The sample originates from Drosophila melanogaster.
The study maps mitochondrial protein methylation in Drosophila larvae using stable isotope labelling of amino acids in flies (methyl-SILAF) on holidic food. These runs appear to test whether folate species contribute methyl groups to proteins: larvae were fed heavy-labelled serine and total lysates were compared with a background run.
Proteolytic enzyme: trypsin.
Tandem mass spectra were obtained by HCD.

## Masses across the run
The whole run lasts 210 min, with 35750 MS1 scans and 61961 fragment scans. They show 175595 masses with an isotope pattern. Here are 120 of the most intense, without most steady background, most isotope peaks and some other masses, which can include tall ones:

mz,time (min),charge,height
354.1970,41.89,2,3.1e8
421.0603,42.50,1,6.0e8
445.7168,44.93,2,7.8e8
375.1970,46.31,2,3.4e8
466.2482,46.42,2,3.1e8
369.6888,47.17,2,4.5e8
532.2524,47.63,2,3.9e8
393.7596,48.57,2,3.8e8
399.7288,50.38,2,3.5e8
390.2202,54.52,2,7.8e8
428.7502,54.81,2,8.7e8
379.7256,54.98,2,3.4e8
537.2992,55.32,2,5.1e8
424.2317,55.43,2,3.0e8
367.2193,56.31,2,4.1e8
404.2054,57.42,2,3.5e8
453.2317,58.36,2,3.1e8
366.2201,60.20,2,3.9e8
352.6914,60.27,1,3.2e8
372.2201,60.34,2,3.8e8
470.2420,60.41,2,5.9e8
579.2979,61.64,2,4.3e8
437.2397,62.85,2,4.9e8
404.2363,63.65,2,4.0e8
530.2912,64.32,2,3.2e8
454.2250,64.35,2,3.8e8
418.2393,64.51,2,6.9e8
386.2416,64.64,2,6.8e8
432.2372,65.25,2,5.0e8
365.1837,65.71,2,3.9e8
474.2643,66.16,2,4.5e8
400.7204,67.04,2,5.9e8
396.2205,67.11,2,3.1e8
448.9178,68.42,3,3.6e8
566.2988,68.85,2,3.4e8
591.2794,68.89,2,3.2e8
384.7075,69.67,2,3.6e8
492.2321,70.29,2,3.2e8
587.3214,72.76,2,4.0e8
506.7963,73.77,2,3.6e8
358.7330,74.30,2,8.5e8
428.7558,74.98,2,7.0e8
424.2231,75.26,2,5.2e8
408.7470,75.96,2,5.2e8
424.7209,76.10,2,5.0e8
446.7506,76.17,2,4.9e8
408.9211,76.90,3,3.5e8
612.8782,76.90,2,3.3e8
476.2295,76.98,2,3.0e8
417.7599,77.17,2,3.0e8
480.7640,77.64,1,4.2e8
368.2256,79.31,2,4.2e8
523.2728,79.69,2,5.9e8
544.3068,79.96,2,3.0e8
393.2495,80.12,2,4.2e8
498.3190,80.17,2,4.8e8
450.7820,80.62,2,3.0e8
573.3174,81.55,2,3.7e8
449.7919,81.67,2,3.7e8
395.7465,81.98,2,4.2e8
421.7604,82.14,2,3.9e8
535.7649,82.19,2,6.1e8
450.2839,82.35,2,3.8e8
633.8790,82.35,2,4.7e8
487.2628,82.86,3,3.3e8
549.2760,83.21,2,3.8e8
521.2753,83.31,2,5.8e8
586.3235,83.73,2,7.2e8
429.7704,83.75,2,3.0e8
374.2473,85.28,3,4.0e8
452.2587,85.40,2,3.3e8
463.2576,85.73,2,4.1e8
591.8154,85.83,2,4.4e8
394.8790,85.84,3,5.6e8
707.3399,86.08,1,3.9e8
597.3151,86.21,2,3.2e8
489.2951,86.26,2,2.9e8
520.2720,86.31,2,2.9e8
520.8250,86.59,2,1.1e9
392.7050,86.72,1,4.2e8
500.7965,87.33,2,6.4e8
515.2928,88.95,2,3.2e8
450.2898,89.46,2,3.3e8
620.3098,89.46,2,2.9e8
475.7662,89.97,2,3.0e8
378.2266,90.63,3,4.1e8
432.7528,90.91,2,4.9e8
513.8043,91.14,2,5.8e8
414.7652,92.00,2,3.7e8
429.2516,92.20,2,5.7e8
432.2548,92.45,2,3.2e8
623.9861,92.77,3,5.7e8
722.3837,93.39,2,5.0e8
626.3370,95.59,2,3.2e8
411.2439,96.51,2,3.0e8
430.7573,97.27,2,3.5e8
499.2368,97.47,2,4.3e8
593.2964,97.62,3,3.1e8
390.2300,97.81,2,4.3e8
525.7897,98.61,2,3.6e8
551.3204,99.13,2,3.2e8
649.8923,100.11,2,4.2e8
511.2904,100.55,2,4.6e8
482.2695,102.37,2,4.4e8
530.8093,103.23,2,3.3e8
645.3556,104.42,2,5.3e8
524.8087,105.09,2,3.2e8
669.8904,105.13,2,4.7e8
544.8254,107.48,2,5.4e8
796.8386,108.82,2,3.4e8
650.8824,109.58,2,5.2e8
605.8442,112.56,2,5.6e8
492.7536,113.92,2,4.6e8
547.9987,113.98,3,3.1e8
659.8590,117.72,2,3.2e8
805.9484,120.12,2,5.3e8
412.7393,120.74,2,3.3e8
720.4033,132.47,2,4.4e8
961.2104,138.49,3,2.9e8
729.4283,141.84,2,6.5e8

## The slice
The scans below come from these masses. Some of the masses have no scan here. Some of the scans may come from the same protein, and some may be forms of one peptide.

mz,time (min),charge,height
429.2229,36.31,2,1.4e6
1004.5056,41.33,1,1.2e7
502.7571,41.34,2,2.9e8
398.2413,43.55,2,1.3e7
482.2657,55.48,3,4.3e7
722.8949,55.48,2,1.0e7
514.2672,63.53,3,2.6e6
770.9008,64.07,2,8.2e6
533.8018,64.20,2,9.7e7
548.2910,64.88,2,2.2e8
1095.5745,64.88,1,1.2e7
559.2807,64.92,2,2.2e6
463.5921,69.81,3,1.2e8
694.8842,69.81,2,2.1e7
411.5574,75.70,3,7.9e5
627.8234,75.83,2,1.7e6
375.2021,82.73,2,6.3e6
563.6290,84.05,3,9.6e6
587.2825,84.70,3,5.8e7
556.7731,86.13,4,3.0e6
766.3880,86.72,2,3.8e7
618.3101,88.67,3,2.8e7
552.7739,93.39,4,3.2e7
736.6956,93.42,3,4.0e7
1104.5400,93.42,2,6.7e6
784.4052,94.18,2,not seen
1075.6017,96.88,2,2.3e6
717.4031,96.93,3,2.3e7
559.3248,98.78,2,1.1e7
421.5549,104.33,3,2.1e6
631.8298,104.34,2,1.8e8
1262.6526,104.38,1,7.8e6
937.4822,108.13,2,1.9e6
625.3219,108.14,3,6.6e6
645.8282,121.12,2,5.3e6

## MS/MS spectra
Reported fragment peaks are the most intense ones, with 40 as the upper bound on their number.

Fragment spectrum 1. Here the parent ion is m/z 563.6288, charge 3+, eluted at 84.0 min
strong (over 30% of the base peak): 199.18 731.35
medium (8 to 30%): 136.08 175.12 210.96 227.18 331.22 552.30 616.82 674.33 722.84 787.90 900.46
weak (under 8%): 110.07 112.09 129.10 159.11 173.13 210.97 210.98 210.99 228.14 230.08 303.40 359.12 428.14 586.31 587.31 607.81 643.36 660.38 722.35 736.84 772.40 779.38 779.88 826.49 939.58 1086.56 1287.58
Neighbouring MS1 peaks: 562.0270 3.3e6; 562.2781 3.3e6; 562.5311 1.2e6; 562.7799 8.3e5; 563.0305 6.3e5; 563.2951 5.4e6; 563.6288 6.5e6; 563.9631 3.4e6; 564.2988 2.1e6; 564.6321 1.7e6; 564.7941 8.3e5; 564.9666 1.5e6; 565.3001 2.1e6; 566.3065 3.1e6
Matched peaks: 175.12 y1 +R, 331.22 y2 +R, 660.38 y5 +SLE, 552.30 y9++, 616.82 y10++ +E, 674.33 y11++ +D, 731.35 y12++ +N, 787.90 y13++ +I, 227.18 b2 +II, 643.36 y5-NH3, 772.40 y6-NH3, 900.46 y7-NH3, 1086.56 y9-NH3, 607.81 y10-H2O++, 722.35 y12-H2O++, 722.84 y12-NH3++, 779.38 y13-NH3++, 199.18 a2, 228.14 internal IN, 230.08 internal ND, 359.12 internal NDE, 112.09 imm(R-NH3), 779.88 y13-NH3++ iso1
Assignment: IINDESVQESLERR with an M+1 precursor
Conf.: firm, 99%
Competing matches: none close
From: Glutamate dehydrogenase, mitochondrial (Gdh, P54385)

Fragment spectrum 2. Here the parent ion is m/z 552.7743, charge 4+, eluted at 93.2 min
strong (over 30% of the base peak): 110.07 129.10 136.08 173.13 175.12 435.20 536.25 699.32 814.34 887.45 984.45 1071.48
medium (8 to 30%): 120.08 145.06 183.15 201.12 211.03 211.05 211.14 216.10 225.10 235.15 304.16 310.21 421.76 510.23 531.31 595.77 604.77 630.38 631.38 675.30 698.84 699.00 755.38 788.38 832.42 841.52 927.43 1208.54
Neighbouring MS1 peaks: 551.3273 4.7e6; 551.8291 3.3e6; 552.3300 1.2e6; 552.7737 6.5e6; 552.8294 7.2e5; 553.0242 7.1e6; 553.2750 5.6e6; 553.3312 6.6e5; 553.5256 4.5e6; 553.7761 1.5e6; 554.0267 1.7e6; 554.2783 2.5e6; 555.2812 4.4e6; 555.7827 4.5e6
Matched peaks: 175.12 y1 +R, 304.16 y2 +E, 435.20 y3 +M, 536.25 y4 +T, 699.32 y5 +Y, 814.34 y6 +D, 927.43 y7 +L, 984.45 y8 +G, 1071.48 y9 +S, 1208.54 y10 +H, 604.77 y10++, 832.42 y14++, 699.00 y19+++, 201.12 b2 +IS, 788.38 b8, 755.38 b15++, 595.77 y10-H2O++, 173.13 a2, 145.06 internal SG, 216.10 internal SGA, 225.10 internal HS, 110.07 imm(H), 136.08 imm(Y)
Assignment: ISGASEKDIVHSGLDYTMER
Conf.: firm, 99%
Competing matches: none close
From: Glutamate dehydrogenase, mitochondrial (Gdh, P54385)

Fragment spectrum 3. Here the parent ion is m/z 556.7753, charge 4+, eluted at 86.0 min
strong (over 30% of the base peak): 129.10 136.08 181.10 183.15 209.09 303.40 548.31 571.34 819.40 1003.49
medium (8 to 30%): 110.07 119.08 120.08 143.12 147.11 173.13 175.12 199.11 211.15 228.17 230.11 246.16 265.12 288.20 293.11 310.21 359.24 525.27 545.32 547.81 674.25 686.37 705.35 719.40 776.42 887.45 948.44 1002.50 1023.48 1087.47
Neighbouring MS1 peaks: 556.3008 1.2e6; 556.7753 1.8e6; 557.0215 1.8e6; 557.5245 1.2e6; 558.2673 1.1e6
Matched peaks: 175.12 y1 +R, 1087.47 y9, 948.44 y16++, 887.45 b17++, 1023.48 y9-CH4SO, 173.13 a2, 110.07 imm(H), 136.08 imm(Y)
Assignment: ISGASEKDIVHSGLDYTM[Oxidation]ER
Conf.: tentative, 60%
Competing matches: none close
From: Glutamate dehydrogenase, mitochondrial (Gdh, P54385), if the peptide is right

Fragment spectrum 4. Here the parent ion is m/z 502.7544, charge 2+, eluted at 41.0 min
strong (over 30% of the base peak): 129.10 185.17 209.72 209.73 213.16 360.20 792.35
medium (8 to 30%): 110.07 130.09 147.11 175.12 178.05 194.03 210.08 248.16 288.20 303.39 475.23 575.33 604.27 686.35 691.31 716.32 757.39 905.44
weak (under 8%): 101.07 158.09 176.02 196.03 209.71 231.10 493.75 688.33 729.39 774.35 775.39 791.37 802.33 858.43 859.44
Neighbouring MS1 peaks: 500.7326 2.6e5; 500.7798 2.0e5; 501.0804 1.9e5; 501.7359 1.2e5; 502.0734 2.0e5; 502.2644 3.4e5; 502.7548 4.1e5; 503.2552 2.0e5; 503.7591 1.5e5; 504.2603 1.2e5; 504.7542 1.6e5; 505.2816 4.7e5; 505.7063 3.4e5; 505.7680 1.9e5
Matched peaks: 175.12 y1 +R, 360.20 y3 +AN, 475.23 y4 +N[Deamidated], 604.27 y5 +E, 691.31 y6 +S, 792.35 y7 +T, 905.44 y8 +I, 213.16 b2 +VI, 158.09 y1-NH3, 774.35 y7-H2O, 185.17 a2, 493.75 parent-H2O++
Assignment: VITSEN[Deamidated]ANR
Conf.: good, 90%
Competing matches: VITSENAN[Deamidated]R (speculative, 5%)
Positional isomers that this scan does not fully resolve.
From: Glutamate dehydrogenase, mitochondrial (Gdh, P54385)

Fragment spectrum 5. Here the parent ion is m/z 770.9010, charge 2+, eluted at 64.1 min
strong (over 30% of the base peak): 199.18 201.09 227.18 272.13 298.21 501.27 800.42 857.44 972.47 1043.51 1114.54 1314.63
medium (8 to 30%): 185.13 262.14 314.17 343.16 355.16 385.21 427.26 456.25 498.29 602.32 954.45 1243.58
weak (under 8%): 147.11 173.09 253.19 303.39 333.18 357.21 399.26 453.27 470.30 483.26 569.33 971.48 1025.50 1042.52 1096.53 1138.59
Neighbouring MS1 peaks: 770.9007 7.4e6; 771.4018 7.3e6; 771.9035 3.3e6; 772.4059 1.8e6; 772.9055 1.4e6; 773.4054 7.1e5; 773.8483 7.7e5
Matched peaks: 147.11 y1 +K, 262.14 y2 +D, 333.18 y3 +A, 501.27 y5 +PA, 602.32 y6 +T, 800.42 y8 +PT, 857.44 y9 +G, 972.47 y10 +N[Deamidated], 1043.51 y11 +A, 1114.54 y12 +A, 1243.58 y13 +E, 1314.63 y14 +A, 227.18 b2 +II, 298.21 b3 +A, 427.26 b4 +E, 498.29 b5 +A, 569.33 b6 +A, 483.26 y5-H2O, 954.45 y10-H2O, 1025.50 y11-H2O, 1096.53 y12-H2O, 199.18 a2, 399.26 a4, 470.30 a5, 173.09 internal AE-CO, 185.13 internal IA, 201.09 internal AE, 272.13 internal AEA, 314.17 internal IAE, 343.16 internal AEAA, 355.16 internal PAAD, 385.21 internal IAEA
Assignment: IIAEAAN[Deamidated]GPTTPAADK
Conf.: firm, 99%
Competing matches: none close
From: Glutamate dehydrogenase, mitochondrial (Gdh, P54385)

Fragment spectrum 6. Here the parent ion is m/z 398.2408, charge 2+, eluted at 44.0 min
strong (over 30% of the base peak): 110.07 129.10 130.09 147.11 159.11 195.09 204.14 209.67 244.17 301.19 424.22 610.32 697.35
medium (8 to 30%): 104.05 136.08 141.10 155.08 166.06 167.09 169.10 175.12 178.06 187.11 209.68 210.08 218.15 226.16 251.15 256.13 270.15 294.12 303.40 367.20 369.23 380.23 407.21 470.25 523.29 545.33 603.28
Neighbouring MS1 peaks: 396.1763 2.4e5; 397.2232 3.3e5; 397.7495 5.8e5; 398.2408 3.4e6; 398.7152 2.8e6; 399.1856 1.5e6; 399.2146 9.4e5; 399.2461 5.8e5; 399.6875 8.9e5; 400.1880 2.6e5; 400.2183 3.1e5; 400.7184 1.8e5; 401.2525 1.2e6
Matched peaks: 147.11 y1 +K, 218.15 y2 +A, 545.33 y5 +VVE, 251.15 b2 +IH, 129.10 y1-H2O, 130.09 y1-NH3, 110.07 imm(H)
Assignment: IHVVEAK
Conf.: good, 90%
Competing matches: none close
From: Extended synaptotagmin-like protein 2, isoform C (Esyt2, A0A0B4K6F9)

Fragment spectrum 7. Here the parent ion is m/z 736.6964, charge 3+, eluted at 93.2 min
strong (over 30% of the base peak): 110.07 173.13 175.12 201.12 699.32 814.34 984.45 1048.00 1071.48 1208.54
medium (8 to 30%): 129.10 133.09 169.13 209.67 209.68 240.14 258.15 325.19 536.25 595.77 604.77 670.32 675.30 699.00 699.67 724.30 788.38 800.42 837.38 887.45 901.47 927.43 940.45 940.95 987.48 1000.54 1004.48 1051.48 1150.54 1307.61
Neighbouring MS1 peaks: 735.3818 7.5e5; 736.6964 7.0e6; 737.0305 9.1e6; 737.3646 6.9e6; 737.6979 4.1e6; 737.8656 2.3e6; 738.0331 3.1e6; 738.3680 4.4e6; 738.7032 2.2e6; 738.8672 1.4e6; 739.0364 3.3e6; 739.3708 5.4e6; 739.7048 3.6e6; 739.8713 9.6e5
Same neutral mass as scan 2, in a different charge state and at about the same time. Recurring here: that scan's y5, y6, y7, y8, y9, y10, y10++ and y19+++.
Matched peaks: 175.12 y1 +R, 536.25 y4 +TME, 699.32 y5 +Y, 814.34 y6 +D, 927.43 y7 +L, 984.45 y8 +G, 1071.48 y9 +S, 1208.54 y10 +H, 604.77 y10++, 1307.61 y11 +V, 940.45 y16++, 1004.48 y18++ +GA, 1048.00 y19++ +S, 699.00 y19+++, 201.12 b2 +IS, 258.15 b3 +G, 788.38 b8, 901.47 b9 +I, 1000.54 b10 +V, 595.77 y10-H2O++, 240.14 b3-H2O, 173.13 a2, 110.07 imm(H), 940.95 y16++ iso1
Assignment: ISGASEKDIVHSGLDYTMER
Conf.: firm, 99%
Competing matches: none close
From: Glutamate dehydrogenase, mitochondrial (Gdh, P54385)

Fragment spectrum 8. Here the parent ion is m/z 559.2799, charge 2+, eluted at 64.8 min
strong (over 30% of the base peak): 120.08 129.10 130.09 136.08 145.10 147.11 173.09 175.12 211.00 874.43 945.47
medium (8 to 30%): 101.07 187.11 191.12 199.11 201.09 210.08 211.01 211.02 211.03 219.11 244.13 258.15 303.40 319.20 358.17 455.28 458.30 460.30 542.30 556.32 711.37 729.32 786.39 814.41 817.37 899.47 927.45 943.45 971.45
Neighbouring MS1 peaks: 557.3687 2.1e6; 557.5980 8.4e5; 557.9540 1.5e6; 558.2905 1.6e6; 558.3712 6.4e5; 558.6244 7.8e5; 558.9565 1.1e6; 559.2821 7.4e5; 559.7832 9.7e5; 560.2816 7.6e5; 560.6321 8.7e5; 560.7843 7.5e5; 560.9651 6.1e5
Matched peaks: 147.11 y1 +K, 711.37 y6, 874.43 y7 +Y, 945.47 y8 +A, 173.09 b2 +TA, 244.13 b3 +A, 971.45 b9, 129.10 y1-H2O, 130.09 y1-NH3, 927.45 y8-H2O, 145.10 a2, 943.45 a9, 136.08 imm(Y)
Assignment: TAAYVNSIEK, carrying a sodium ion in place of a proton (+21.982 Da) at an undetermined site
Conf.: tentative, 40%
Competing matches: none close
From: Glutamate dehydrogenase, mitochondrial (Gdh, P54385), if the peptide is right

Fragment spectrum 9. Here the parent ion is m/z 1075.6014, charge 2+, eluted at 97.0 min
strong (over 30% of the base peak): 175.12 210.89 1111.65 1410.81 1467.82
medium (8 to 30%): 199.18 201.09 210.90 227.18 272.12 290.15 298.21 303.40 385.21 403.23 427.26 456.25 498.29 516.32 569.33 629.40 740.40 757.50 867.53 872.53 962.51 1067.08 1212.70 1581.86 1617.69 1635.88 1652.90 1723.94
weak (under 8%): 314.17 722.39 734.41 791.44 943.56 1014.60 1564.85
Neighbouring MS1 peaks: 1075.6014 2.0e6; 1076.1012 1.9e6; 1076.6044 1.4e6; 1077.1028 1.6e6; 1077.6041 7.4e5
Against scan 5, this peptide measures about 609.40 Da heavier. Recurring here: that scan's b2, b3, b4, b5 and b6. Shifted by that mass: that scan's y10 to 1581.86 (y15 here), y11 to 1652.90 (y16 here), y12 to 1723.94 (y17 here).
Matched peaks: 175.12 y1 +R, 290.15 y2 +D, 403.23 y3 +I, 516.32 y4 +L, 629.40 y5 +I, 757.50 y6 +K, 872.53 y7 +D, 943.56 y8 +A, 1014.60 y9 +A, 1111.65 y10 +P, 1212.70 y11 +T, 1410.81 y13 +PT, 1467.82 y14 +G, 734.41 y14++, 1581.86 y15 +N, 791.44 y15++, 1652.90 y16 +A, 1723.94 y17 +A, 962.51 y19++ +AE, 227.18 b2 +II, 298.21 b3 +A, 427.26 b4 +E, 498.29 b5 +A, 569.33 b6 +A, 740.40 b8 +NG, 1564.85 y15-NH3, 1635.88 y16-NH3, 722.39 b8-H2O, 199.18 a2, 1067.08 parent-NH3++, 201.09 internal AE, 272.12 internal AEA, 314.17 internal IAE, 385.21 internal IAEA
Assignment: IIAEAANGPTTPAADKILIDR
Conf.: firm, 99%
Competing matches: none close
From: Glutamate dehydrogenase, mitochondrial (Gdh, P54385)

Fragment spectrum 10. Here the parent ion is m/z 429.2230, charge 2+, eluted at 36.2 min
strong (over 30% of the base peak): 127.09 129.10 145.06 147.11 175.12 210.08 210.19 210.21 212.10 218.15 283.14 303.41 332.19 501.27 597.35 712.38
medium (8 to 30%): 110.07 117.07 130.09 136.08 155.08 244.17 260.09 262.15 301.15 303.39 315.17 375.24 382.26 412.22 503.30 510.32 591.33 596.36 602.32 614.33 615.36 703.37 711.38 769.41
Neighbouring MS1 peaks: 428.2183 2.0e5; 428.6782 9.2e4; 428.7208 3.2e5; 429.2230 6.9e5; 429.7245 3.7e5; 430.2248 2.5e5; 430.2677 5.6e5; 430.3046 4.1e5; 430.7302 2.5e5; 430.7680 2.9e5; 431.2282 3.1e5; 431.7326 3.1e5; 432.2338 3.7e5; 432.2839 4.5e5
Against scan 5, the neutral mass is about 683.36 Da lighter. The peaks in common include that scan's y1, y5 and y6.
Matched peaks: 147.11 y1 +K, 501.27 y5, 602.32 y6 +T, 703.37 y7 +T, 155.08 b2 +GP, 129.10 y1-H2O, 130.09 y1-NH3, 315.17 y3-H2O, 127.09 a2
Assignment: GPTTPAADK
Conf.: firm, 98%
Competing matches: none close
From: Glutamate dehydrogenase, mitochondrial (Gdh, P54385)

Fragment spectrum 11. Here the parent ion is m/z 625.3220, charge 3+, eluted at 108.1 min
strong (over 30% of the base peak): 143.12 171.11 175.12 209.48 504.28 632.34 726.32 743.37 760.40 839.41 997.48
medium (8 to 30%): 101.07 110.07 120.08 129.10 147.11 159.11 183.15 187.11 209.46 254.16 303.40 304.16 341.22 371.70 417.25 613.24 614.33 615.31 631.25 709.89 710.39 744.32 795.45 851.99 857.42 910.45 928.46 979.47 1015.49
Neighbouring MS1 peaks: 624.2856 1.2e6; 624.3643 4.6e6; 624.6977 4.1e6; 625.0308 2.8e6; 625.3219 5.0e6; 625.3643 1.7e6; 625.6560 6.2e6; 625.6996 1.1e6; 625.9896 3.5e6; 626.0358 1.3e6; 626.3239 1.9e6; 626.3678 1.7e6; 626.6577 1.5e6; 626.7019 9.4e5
Matched peaks: 175.12 y1 +R, 304.16 y2 +E, 417.25 y3 +I, 504.28 y4 +S, 632.34 y5 +Q, 760.40 y6 +Q, 631.25 b5, 857.42 b7 +LL, 928.46 b8 +A, 1015.49 b9 +S, 614.33 y5-H2O, 615.31 y5-NH3, 743.37 y6-NH3, 371.70 y6-H2O++, 613.24 b5-H2O, 726.32 b6-H2O, 839.41 b7-H2O, 910.45 b8-H2O, 997.48 b9-H2O, 159.11 internal SV-CO, 187.11 internal SV, 101.07 imm(Q), 110.07 imm(H)
Assignment: ESNYHLLASVQQSIER
Conf.: firm, 99%
Competing matches: none close
From: Glutamate dehydrogenase, mitochondrial (Gdh, P54385)

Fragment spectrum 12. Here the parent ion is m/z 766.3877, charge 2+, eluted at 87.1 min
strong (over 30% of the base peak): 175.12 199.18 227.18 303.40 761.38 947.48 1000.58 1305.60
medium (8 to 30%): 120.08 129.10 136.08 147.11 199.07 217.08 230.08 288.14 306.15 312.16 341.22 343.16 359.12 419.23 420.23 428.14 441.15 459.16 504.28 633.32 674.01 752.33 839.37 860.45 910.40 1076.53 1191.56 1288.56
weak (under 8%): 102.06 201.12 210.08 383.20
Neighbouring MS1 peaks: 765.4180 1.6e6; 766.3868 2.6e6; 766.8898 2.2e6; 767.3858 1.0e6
Matched peaks: 175.12 y1 +R, 504.28 y4 +SLE, 633.32 y5 +E, 761.38 y6 +Q, 860.45 y7 +V, 947.48 y8 +S, 1076.53 y9 +E, 1191.56 y10 +D, 1305.60 y11 +N, 227.18 b2 +II, 341.22 b3 +N, 1288.56 y11-NH3, 199.18 a2, 199.07 internal ES-H2O, 201.12 internal SL, 217.08 internal ES, 230.08 internal ND, 343.16 internal IND, 359.12 internal NDE, 102.06 imm(E)
Assignment: IINDESVQESLER
Conf.: firm, 99%
Competing matches: none close
From: Glutamate dehydrogenase, mitochondrial (Gdh, P54385)

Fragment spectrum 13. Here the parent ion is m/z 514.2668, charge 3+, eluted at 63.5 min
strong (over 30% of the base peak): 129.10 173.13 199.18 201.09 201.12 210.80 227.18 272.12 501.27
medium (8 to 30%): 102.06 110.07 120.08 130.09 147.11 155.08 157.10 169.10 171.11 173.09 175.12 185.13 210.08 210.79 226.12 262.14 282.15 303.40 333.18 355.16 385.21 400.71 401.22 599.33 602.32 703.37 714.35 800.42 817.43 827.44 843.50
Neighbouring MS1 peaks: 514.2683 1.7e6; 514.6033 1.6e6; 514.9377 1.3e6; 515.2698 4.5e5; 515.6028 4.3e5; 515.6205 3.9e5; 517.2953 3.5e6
Same neutral mass as scan 5, at another charge. Recurring here: scan 5's b2, y1, y2, y3, y5, y6 and y8.
Matched peaks: 147.11 y1 +K, 262.14 y2 +D, 333.18 y3 +A, 501.27 y5 +PA, 602.32 y6 +T, 703.37 y7 +T, 800.42 y8 +P, 400.71 y8++, 714.35 y15++, 227.18 b2 +II, 129.10 y1-H2O, 130.09 y1-NH3, 199.18 a2, 155.08 internal GP, 169.10 internal PA, 173.09 internal AE-CO, 185.13 internal IA, 201.09 internal AE, 272.12 internal AEA, 355.16 internal PAAD, 385.21 internal IAEA, 102.06 imm(E)
Assignment: IIAEAAN[Deamidated]GPTTPAADK
Conf.: good, 90%
Competing matches: none close
From: Glutamate dehydrogenase, mitochondrial (Gdh, P54385)

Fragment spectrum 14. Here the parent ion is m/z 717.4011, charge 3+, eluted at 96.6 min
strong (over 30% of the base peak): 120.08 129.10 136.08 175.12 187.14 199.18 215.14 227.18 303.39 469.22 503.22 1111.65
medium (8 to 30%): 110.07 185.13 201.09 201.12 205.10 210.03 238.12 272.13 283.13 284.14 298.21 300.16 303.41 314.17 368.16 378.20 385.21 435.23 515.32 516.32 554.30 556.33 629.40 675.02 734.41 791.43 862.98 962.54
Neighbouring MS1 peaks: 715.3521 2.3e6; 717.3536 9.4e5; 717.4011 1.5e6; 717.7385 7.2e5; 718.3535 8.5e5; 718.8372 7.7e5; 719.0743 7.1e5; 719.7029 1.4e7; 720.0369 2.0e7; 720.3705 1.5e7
The same neutral mass as scan 9, at another charge and at about the same time. The peaks in common include that scan's b2, b3, y1, y4, y5, y10, y14++ and y15++.
Matched peaks: 175.12 y1 +R, 516.32 y4 +LID, 629.40 y5 +I, 1111.65 y10, 556.33 y10++, 734.41 y14++, 791.43 y15++ +N, 227.18 b2 +II, 298.21 b3 +A, 199.18 a2, 272.13 internal AEA, 300.16 internal PTT, 314.17 internal IAE, 385.21 internal IAEA
Assignment: IIAEAANGPTTPAADKILIDR
Conf.: good, 90%
Competing matches: none close
From: Glutamate dehydrogenase, mitochondrial (Gdh, P54385)

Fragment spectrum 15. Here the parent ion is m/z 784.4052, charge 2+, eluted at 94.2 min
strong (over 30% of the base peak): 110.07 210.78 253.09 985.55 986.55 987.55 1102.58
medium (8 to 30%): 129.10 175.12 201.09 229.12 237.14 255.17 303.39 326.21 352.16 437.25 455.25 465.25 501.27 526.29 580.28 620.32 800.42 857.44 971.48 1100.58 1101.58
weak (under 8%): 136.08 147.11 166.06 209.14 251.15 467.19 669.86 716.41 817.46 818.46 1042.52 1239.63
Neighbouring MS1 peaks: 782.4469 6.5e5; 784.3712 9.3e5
Relative to scan 5, the neutral mass is about 27.01 Da heavier. The peaks in common include scan 5's y1, y5, y8 and y9.
Matched peaks: 147.11 y1 +K, 501.27 y5, 800.42 y8 +PTT, 857.44 y9 +G, 971.48 y10 +N, 1042.52 y11 +A, 255.17 b2 +[Formyl]-II, 326.21 b3 +A, 455.25 b4 +E, 526.29 b5 +A, 129.10 y1-H2O
Assignment: [Formyl]-IIAEAANGPTTPAADK
Conf.: good, 90%
Competing matches: none close
From: Glutamate dehydrogenase, mitochondrial (Gdh, P54385)

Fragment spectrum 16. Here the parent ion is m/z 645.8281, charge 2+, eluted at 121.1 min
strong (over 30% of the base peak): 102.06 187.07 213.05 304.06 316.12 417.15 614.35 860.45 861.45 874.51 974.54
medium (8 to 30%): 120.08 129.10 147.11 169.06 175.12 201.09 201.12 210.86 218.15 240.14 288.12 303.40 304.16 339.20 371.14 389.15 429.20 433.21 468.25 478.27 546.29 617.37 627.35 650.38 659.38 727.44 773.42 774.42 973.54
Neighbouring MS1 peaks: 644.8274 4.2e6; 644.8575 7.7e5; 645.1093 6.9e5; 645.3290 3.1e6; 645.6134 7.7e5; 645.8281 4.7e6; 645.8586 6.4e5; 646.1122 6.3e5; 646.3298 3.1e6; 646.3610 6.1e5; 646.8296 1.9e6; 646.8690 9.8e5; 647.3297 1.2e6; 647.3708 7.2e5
Matched peaks: 147.11 y1 +K, 614.35 y6, 727.44 y7 +I, 874.51 y8 +F, 304.06 b2 +[Formyl]-C[Carbamidomethyl]D, 417.15 b3 +I, 129.10 y1-H2O, 389.15 a3, 240.14 internal PAA, 339.20 internal PAAV, 468.25 internal PAAVE, 102.06 imm(E), 120.08 imm(F)
Assignment: [Formyl]-C[Carbamidomethyl]DIFIPAAVEK
Conf.: good, 85%
Competing matches: none close
From: Glutamate dehydrogenase, mitochondrial (Gdh, P54385)

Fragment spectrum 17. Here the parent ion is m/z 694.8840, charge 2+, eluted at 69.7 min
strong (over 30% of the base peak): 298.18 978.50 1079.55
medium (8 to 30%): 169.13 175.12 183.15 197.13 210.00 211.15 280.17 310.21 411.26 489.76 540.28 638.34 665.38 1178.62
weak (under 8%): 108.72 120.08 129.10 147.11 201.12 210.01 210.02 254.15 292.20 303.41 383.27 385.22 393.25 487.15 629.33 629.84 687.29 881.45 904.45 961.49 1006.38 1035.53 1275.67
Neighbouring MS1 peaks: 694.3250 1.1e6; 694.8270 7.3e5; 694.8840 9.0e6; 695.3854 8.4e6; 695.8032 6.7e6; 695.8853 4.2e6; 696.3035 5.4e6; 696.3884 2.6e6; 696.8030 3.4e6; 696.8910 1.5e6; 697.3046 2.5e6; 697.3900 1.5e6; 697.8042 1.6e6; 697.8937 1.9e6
Matched peaks: 175.12 y1 +R, 665.38 y5, 881.45 y7 +SE, 978.50 y8 +P, 489.76 y8++, 1079.55 y9 +T, 540.28 y9++, 1178.62 y10 +V, 1275.67 y11 +P, 638.34 y11++, 211.15 b2 +IP, 310.21 b3 +V, 411.26 b4 +T, 961.49 y8-NH3, 629.33 y11-H2O++, 292.20 b3-H2O, 393.25 b4-H2O, 183.15 a2, 383.27 a4, 169.13 internal PV-CO, 197.13 internal PV, 201.12 internal VT, 280.17 internal PVT-H2O, 298.18 internal PVT, 120.08 imm(F), 629.84 y11-H2O++ iso1
Assignment: IPVTPSESFQKR
Conf.: firm, 99%
Competing matches: none close
From: Glutamate dehydrogenase, mitochondrial (Gdh, P54385)

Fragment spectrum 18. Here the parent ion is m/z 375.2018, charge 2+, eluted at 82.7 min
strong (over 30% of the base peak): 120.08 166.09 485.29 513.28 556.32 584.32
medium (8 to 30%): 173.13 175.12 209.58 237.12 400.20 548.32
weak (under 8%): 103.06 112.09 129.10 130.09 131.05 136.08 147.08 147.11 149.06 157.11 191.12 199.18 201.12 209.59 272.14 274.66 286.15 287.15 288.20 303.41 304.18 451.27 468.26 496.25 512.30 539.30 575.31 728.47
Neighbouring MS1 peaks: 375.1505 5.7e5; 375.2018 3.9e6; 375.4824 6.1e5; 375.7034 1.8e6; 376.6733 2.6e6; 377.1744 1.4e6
Matched peaks: 166.09 y1 +F, 237.12 y2 +A, 272.14 b2 +RD, 400.20 b4 +AG, 513.28 b5 +L, 584.32 b6 +A, 496.25 b5-NH3, 485.29 a5, 556.32 a6, 112.09 imm(R-NH3), 120.08 imm(F)
Assignment: RDAGLAF
Conf.: good, 90%
Competing matches: none close
From: Glutamate dehydrogenase, mitochondrial (Gdh, P54385)

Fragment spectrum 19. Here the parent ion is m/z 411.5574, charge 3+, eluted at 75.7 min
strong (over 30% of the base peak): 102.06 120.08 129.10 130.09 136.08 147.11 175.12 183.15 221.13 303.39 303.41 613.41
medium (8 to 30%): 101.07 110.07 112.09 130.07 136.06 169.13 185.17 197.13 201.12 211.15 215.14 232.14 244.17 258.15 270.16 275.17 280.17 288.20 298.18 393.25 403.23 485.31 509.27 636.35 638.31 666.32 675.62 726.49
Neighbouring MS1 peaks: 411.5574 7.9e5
Matched peaks: 147.11 y1 +K, 275.17 y2 +Q, 509.27 y4 +SF, 638.31 y5 +E, 211.15 b2 +IP, 129.10 y1-H2O, 130.09 y1-NH3, 258.15 y2-NH3, 393.25 b4-H2O, 183.15 a2, 280.17 internal PVT-H2O, 298.18 internal PVT, 101.07 imm(Q), 102.06 imm(E), 120.08 imm(F)
Assignment: IPVTPSESFQK
Conf.: firm, 99%
Competing matches: none close
From: Glutamate dehydrogenase, mitochondrial (Gdh, P54385)

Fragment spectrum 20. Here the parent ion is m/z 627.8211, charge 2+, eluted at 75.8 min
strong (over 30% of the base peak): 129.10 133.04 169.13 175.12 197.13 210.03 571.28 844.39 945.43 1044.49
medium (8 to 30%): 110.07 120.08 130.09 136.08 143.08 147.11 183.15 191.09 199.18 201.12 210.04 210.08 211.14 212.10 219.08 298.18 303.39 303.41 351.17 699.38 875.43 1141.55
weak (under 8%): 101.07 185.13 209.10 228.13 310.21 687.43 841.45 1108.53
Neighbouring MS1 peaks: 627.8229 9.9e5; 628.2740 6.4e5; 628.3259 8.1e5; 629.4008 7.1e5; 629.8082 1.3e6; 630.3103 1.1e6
Compared with scan 17, this peptide measures about 134.13 Da lighter. Shared peaks include that scan's b2 and b3. Shifted by that mass, divided by the ion's charge: scan 17's y8 to 844.39 (y7 here), y9 to 945.43 (y8 here), y10 to 1044.49 (y9 here), y11 to 1141.55 (y10 here), y11++ to 571.28 (y10++ here).
Matched peaks: 147.11 y1 +K, 844.39 y7, 945.43 y8 +T, 1044.49 y9 +V, 1141.55 y10 +P, 571.28 y10++, 211.14 b2 +IP, 310.21 b3 +V, 1108.53 b10, 129.10 y1-H2O, 130.09 y1-NH3, 183.15 a2, 298.18 internal PVT, 101.07 imm(Q), 120.08 imm(F)
Assignment: IPVTPSESFQK plus a sodium ion in place of a proton (+21.982 Da), site not determined
Conf.: good, 90%
Competing matches: none close
From: Glutamate dehydrogenase, mitochondrial (Gdh, P54385)

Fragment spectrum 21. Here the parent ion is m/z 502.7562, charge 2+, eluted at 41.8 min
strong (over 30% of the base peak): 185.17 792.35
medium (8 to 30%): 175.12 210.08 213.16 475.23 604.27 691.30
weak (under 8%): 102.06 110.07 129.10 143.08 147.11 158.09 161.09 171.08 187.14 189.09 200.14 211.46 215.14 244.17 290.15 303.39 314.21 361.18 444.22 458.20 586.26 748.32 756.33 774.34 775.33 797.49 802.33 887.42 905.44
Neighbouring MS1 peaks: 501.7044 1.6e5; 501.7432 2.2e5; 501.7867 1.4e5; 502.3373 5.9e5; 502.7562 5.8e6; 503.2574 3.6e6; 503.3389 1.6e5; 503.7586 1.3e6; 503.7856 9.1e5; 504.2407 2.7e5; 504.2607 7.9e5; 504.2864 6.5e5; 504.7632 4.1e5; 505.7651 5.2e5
The same precursor as scan 4. A modification may sit on another residue here, which would move the fragments between the two sites. Recurring here: that scan's b2, y1, y4, y5, y6, y7 and y8.
Matched peaks: 175.12 y1 +R, 290.15 y2 +N[Deamidated], 361.18 y3 +A, 475.23 y4 +N, 604.27 y5 +E, 691.30 y6 +S, 792.35 y7 +T, 905.44 y8 +I, 213.16 b2 +VI, 314.21 b3 +T, 158.09 y1-NH3, 458.20 y4-NH3, 586.26 y5-H2O, 774.34 y7-H2O, 887.42 y8-H2O, 444.22 y8-H2O++, 185.17 a2, 161.09 internal TS-CO, 171.08 internal TS-H2O, 187.14 internal IT-CO, 189.09 internal TS, 215.14 internal IT, 102.06 imm(E)
Assignment: VITSENAN[Deamidated]R
Conf.: firm, 99%
Competing matches: none close
From: Glutamate dehydrogenase, mitochondrial (Gdh, P54385)

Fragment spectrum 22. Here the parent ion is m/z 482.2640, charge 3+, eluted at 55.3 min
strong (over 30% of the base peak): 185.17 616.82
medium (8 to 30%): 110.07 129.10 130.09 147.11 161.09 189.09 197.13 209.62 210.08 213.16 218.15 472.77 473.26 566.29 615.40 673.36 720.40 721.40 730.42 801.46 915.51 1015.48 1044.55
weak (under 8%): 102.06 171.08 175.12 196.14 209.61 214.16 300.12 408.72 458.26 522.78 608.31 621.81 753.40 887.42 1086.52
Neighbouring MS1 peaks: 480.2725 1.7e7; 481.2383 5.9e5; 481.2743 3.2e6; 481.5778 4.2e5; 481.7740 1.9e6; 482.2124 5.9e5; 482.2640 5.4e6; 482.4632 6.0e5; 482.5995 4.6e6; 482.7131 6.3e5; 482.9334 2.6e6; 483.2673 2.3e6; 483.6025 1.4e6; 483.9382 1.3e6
Compared with scan 21, the neutral mass is about 440.27 Da heavier. Shared peaks include that scan's b2. Shifted by that mass: that scan's y1 to 615.40 (y5 here), y2 to 730.42 (y6 here), y3 to 801.46 (y7 here), y4 to 915.51 (y8 here), y5 to 1044.55 (y9 here).
Matched peaks: 147.11 y1 +K, 218.15 y2 +A, 615.40 y5 +RIQ, 730.42 y6 +N[Deamidated], 801.46 y7 +A, 915.51 y8 +N, 458.26 y8++, 1044.55 y9 +E, 522.78 y9++, 566.29 y10++ +S, 616.82 y11++ +T, 673.36 y12++ +I, 213.16 b2 +VI, 129.10 y1-H2O, 130.09 y1-NH3, 608.31 y11-NH3++, 185.17 a2, 161.09 internal TS-CO, 171.08 internal TS-H2O, 189.09 internal TS, 102.06 imm(E)
Assignment: VITSENAN[Deamidated]RIQAK
Conf.: firm, 98%
Competing matches: none close
From: Glutamate dehydrogenase, mitochondrial (Gdh, P54385)

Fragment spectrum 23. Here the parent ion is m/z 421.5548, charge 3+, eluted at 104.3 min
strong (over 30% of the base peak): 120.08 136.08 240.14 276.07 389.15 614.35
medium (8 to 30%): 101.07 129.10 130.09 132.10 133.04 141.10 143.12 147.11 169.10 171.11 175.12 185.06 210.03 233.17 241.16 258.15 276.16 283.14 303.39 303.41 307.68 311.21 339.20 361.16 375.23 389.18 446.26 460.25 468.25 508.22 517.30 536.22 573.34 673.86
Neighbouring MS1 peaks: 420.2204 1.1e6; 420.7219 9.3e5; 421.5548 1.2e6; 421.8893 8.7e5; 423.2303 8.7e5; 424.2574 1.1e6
Against scan 16, this peptide measures about 28.00 Da lighter. Recurring here: scan 16's y1 and y6. Moved by the same mass: scan 16's b2 to 276.07, b3 to 389.15.
Matched peaks: 147.11 y1 +K, 276.16 y2 +E, 375.23 y3 +V, 446.26 y4 +A, 517.30 y5 +A, 614.35 y6 +P, 307.68 y6++, 276.07 b2 +C[Carbamidomethyl]D, 389.15 b3 +I, 536.22 b4 +F, 129.10 y1-H2O, 130.09 y1-NH3, 258.15 y2-H2O, 133.04 a1, 361.16 a3, 508.22 a4, 141.10 internal PA-CO, 143.12 internal AV-CO, 169.10 internal PA, 171.11 internal AV, 240.14 internal PAA, 339.20 internal PAAV, 468.25 internal PAAVE, 120.08 imm(F)
Assignment: C[Carbamidomethyl]DIFIPAAVEK
Conf.: firm, 99%
Competing matches: none close
From: Glutamate dehydrogenase, mitochondrial (Gdh, P54385)

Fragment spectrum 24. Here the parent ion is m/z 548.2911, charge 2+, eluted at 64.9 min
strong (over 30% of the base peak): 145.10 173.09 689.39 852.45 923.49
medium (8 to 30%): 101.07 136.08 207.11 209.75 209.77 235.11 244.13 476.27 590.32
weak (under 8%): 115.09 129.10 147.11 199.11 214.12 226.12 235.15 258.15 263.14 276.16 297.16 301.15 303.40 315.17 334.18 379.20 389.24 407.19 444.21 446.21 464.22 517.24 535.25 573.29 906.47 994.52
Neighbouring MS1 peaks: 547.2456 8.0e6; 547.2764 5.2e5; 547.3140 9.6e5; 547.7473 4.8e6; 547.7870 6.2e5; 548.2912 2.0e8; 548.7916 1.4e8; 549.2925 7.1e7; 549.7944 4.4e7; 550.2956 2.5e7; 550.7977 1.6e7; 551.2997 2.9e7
Matched peaks: 147.11 y1 +K, 276.16 y2 +E, 389.24 y3 +I, 476.27 y4 +S, 590.32 y5 +N, 689.39 y6 +V, 852.45 y7 +Y, 923.49 y8 +A, 994.52 y9 +A, 173.09 b2 +TA, 244.13 b3 +A, 407.19 b4 +Y, 129.10 y1-H2O, 258.15 y2-H2O, 573.29 y5-NH3, 226.12 b3-H2O, 145.10 a2, 379.20 a4, 207.11 internal AY-CO, 214.12 internal VN, 235.11 internal AY, 235.15 internal YV-CO, 263.14 internal YV, 297.16 internal NSI-H2O, 301.15 internal VNS, 315.17 internal NSI, 334.18 internal AYV, 444.21 internal NSIE, 464.22 internal YVNS, 136.08 imm(Y)
Assignment: TAAYVNSIEK
Conf.: firm, 99%
Competing matches: none close
From: Glutamate dehydrogenase, mitochondrial (Gdh, P54385)

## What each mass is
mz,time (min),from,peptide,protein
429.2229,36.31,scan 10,GPTTPAADK,Gdh
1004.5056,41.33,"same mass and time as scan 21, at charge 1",VITSENAN[Deamidated]R,Gdh
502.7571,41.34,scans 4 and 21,VITSENAN[Deamidated]R,Gdh
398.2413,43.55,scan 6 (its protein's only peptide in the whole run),IHVVEAK,Esyt2 (rests on one peptide)
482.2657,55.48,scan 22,VITSENAN[Deamidated]RIQAK,Gdh
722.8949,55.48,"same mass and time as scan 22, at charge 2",VITSENAN[Deamidated]RIQAK,Gdh
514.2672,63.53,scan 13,IIAEAAN[Deamidated]GPTTPAADK,Gdh
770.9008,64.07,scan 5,IIAEAAN[Deamidated]GPTTPAADK,Gdh
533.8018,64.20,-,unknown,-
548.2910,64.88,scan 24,TAAYVNSIEK,Gdh
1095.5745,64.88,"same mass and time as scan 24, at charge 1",TAAYVNSIEK,Gdh
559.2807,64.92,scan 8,"TAAYVNSIEK and a sodium ion in place of a proton (+21.982 Da), position not fixed by the fragments (only a guess)","Gdh, if the peptide is right"
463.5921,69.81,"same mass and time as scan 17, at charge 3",IPVTPSESFQKR,Gdh
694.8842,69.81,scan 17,IPVTPSESFQKR,Gdh
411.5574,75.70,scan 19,IPVTPSESFQK,Gdh
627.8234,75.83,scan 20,IPVTPSESFQK + a sodium ion in place of a proton (+21.982 Da) (site open),Gdh
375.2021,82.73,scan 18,RDAGLAF,Gdh
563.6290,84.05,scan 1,IINDESVQESLERR with an M+1 precursor,Gdh
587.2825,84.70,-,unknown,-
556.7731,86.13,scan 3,ISGASEKDIVHSGLDYTM[Oxidation]ER (uncertain),"Gdh, if the peptide is right"
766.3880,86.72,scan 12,IINDESVQESLER,Gdh
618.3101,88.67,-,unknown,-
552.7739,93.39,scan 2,ISGASEKDIVHSGLDYTMER,Gdh
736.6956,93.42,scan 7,ISGASEKDIVHSGLDYTMER,Gdh
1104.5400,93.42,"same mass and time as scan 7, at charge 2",ISGASEKDIVHSGLDYTMER,Gdh
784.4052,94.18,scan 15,[Formyl]-IIAEAANGPTTPAADK,Gdh
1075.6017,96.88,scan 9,IIAEAANGPTTPAADKILIDR,Gdh
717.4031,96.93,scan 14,IIAEAANGPTTPAADKILIDR,Gdh
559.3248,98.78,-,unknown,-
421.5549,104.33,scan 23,C[Carbamidomethyl]DIFIPAAVEK,Gdh
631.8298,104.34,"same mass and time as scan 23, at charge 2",C[Carbamidomethyl]DIFIPAAVEK,Gdh
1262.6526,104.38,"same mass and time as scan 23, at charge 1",C[Carbamidomethyl]DIFIPAAVEK,Gdh
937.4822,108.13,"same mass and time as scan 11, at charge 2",ESNYHLLASVQQSIER,Gdh
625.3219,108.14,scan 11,ESNYHLLASVQQSIER,Gdh
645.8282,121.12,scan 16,[Formyl]-C[Carbamidomethyl]DIFIPAAVEK,Gdh

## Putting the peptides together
- Scans 1, 2, 4, 5, 7, 9, 10, 11, 12, 13, 14, 15, 16, 17, 18, 19, 20, 21, 22, 23 and 24: 14 peptides of Glutamate dehydrogenase, mitochondrial (Gdh, P54385). These scans cover residues 368-412, 453-482, 490-521, 541-550 and 556-562 of its 562 residues. Scans 3 and 8 may belong here too.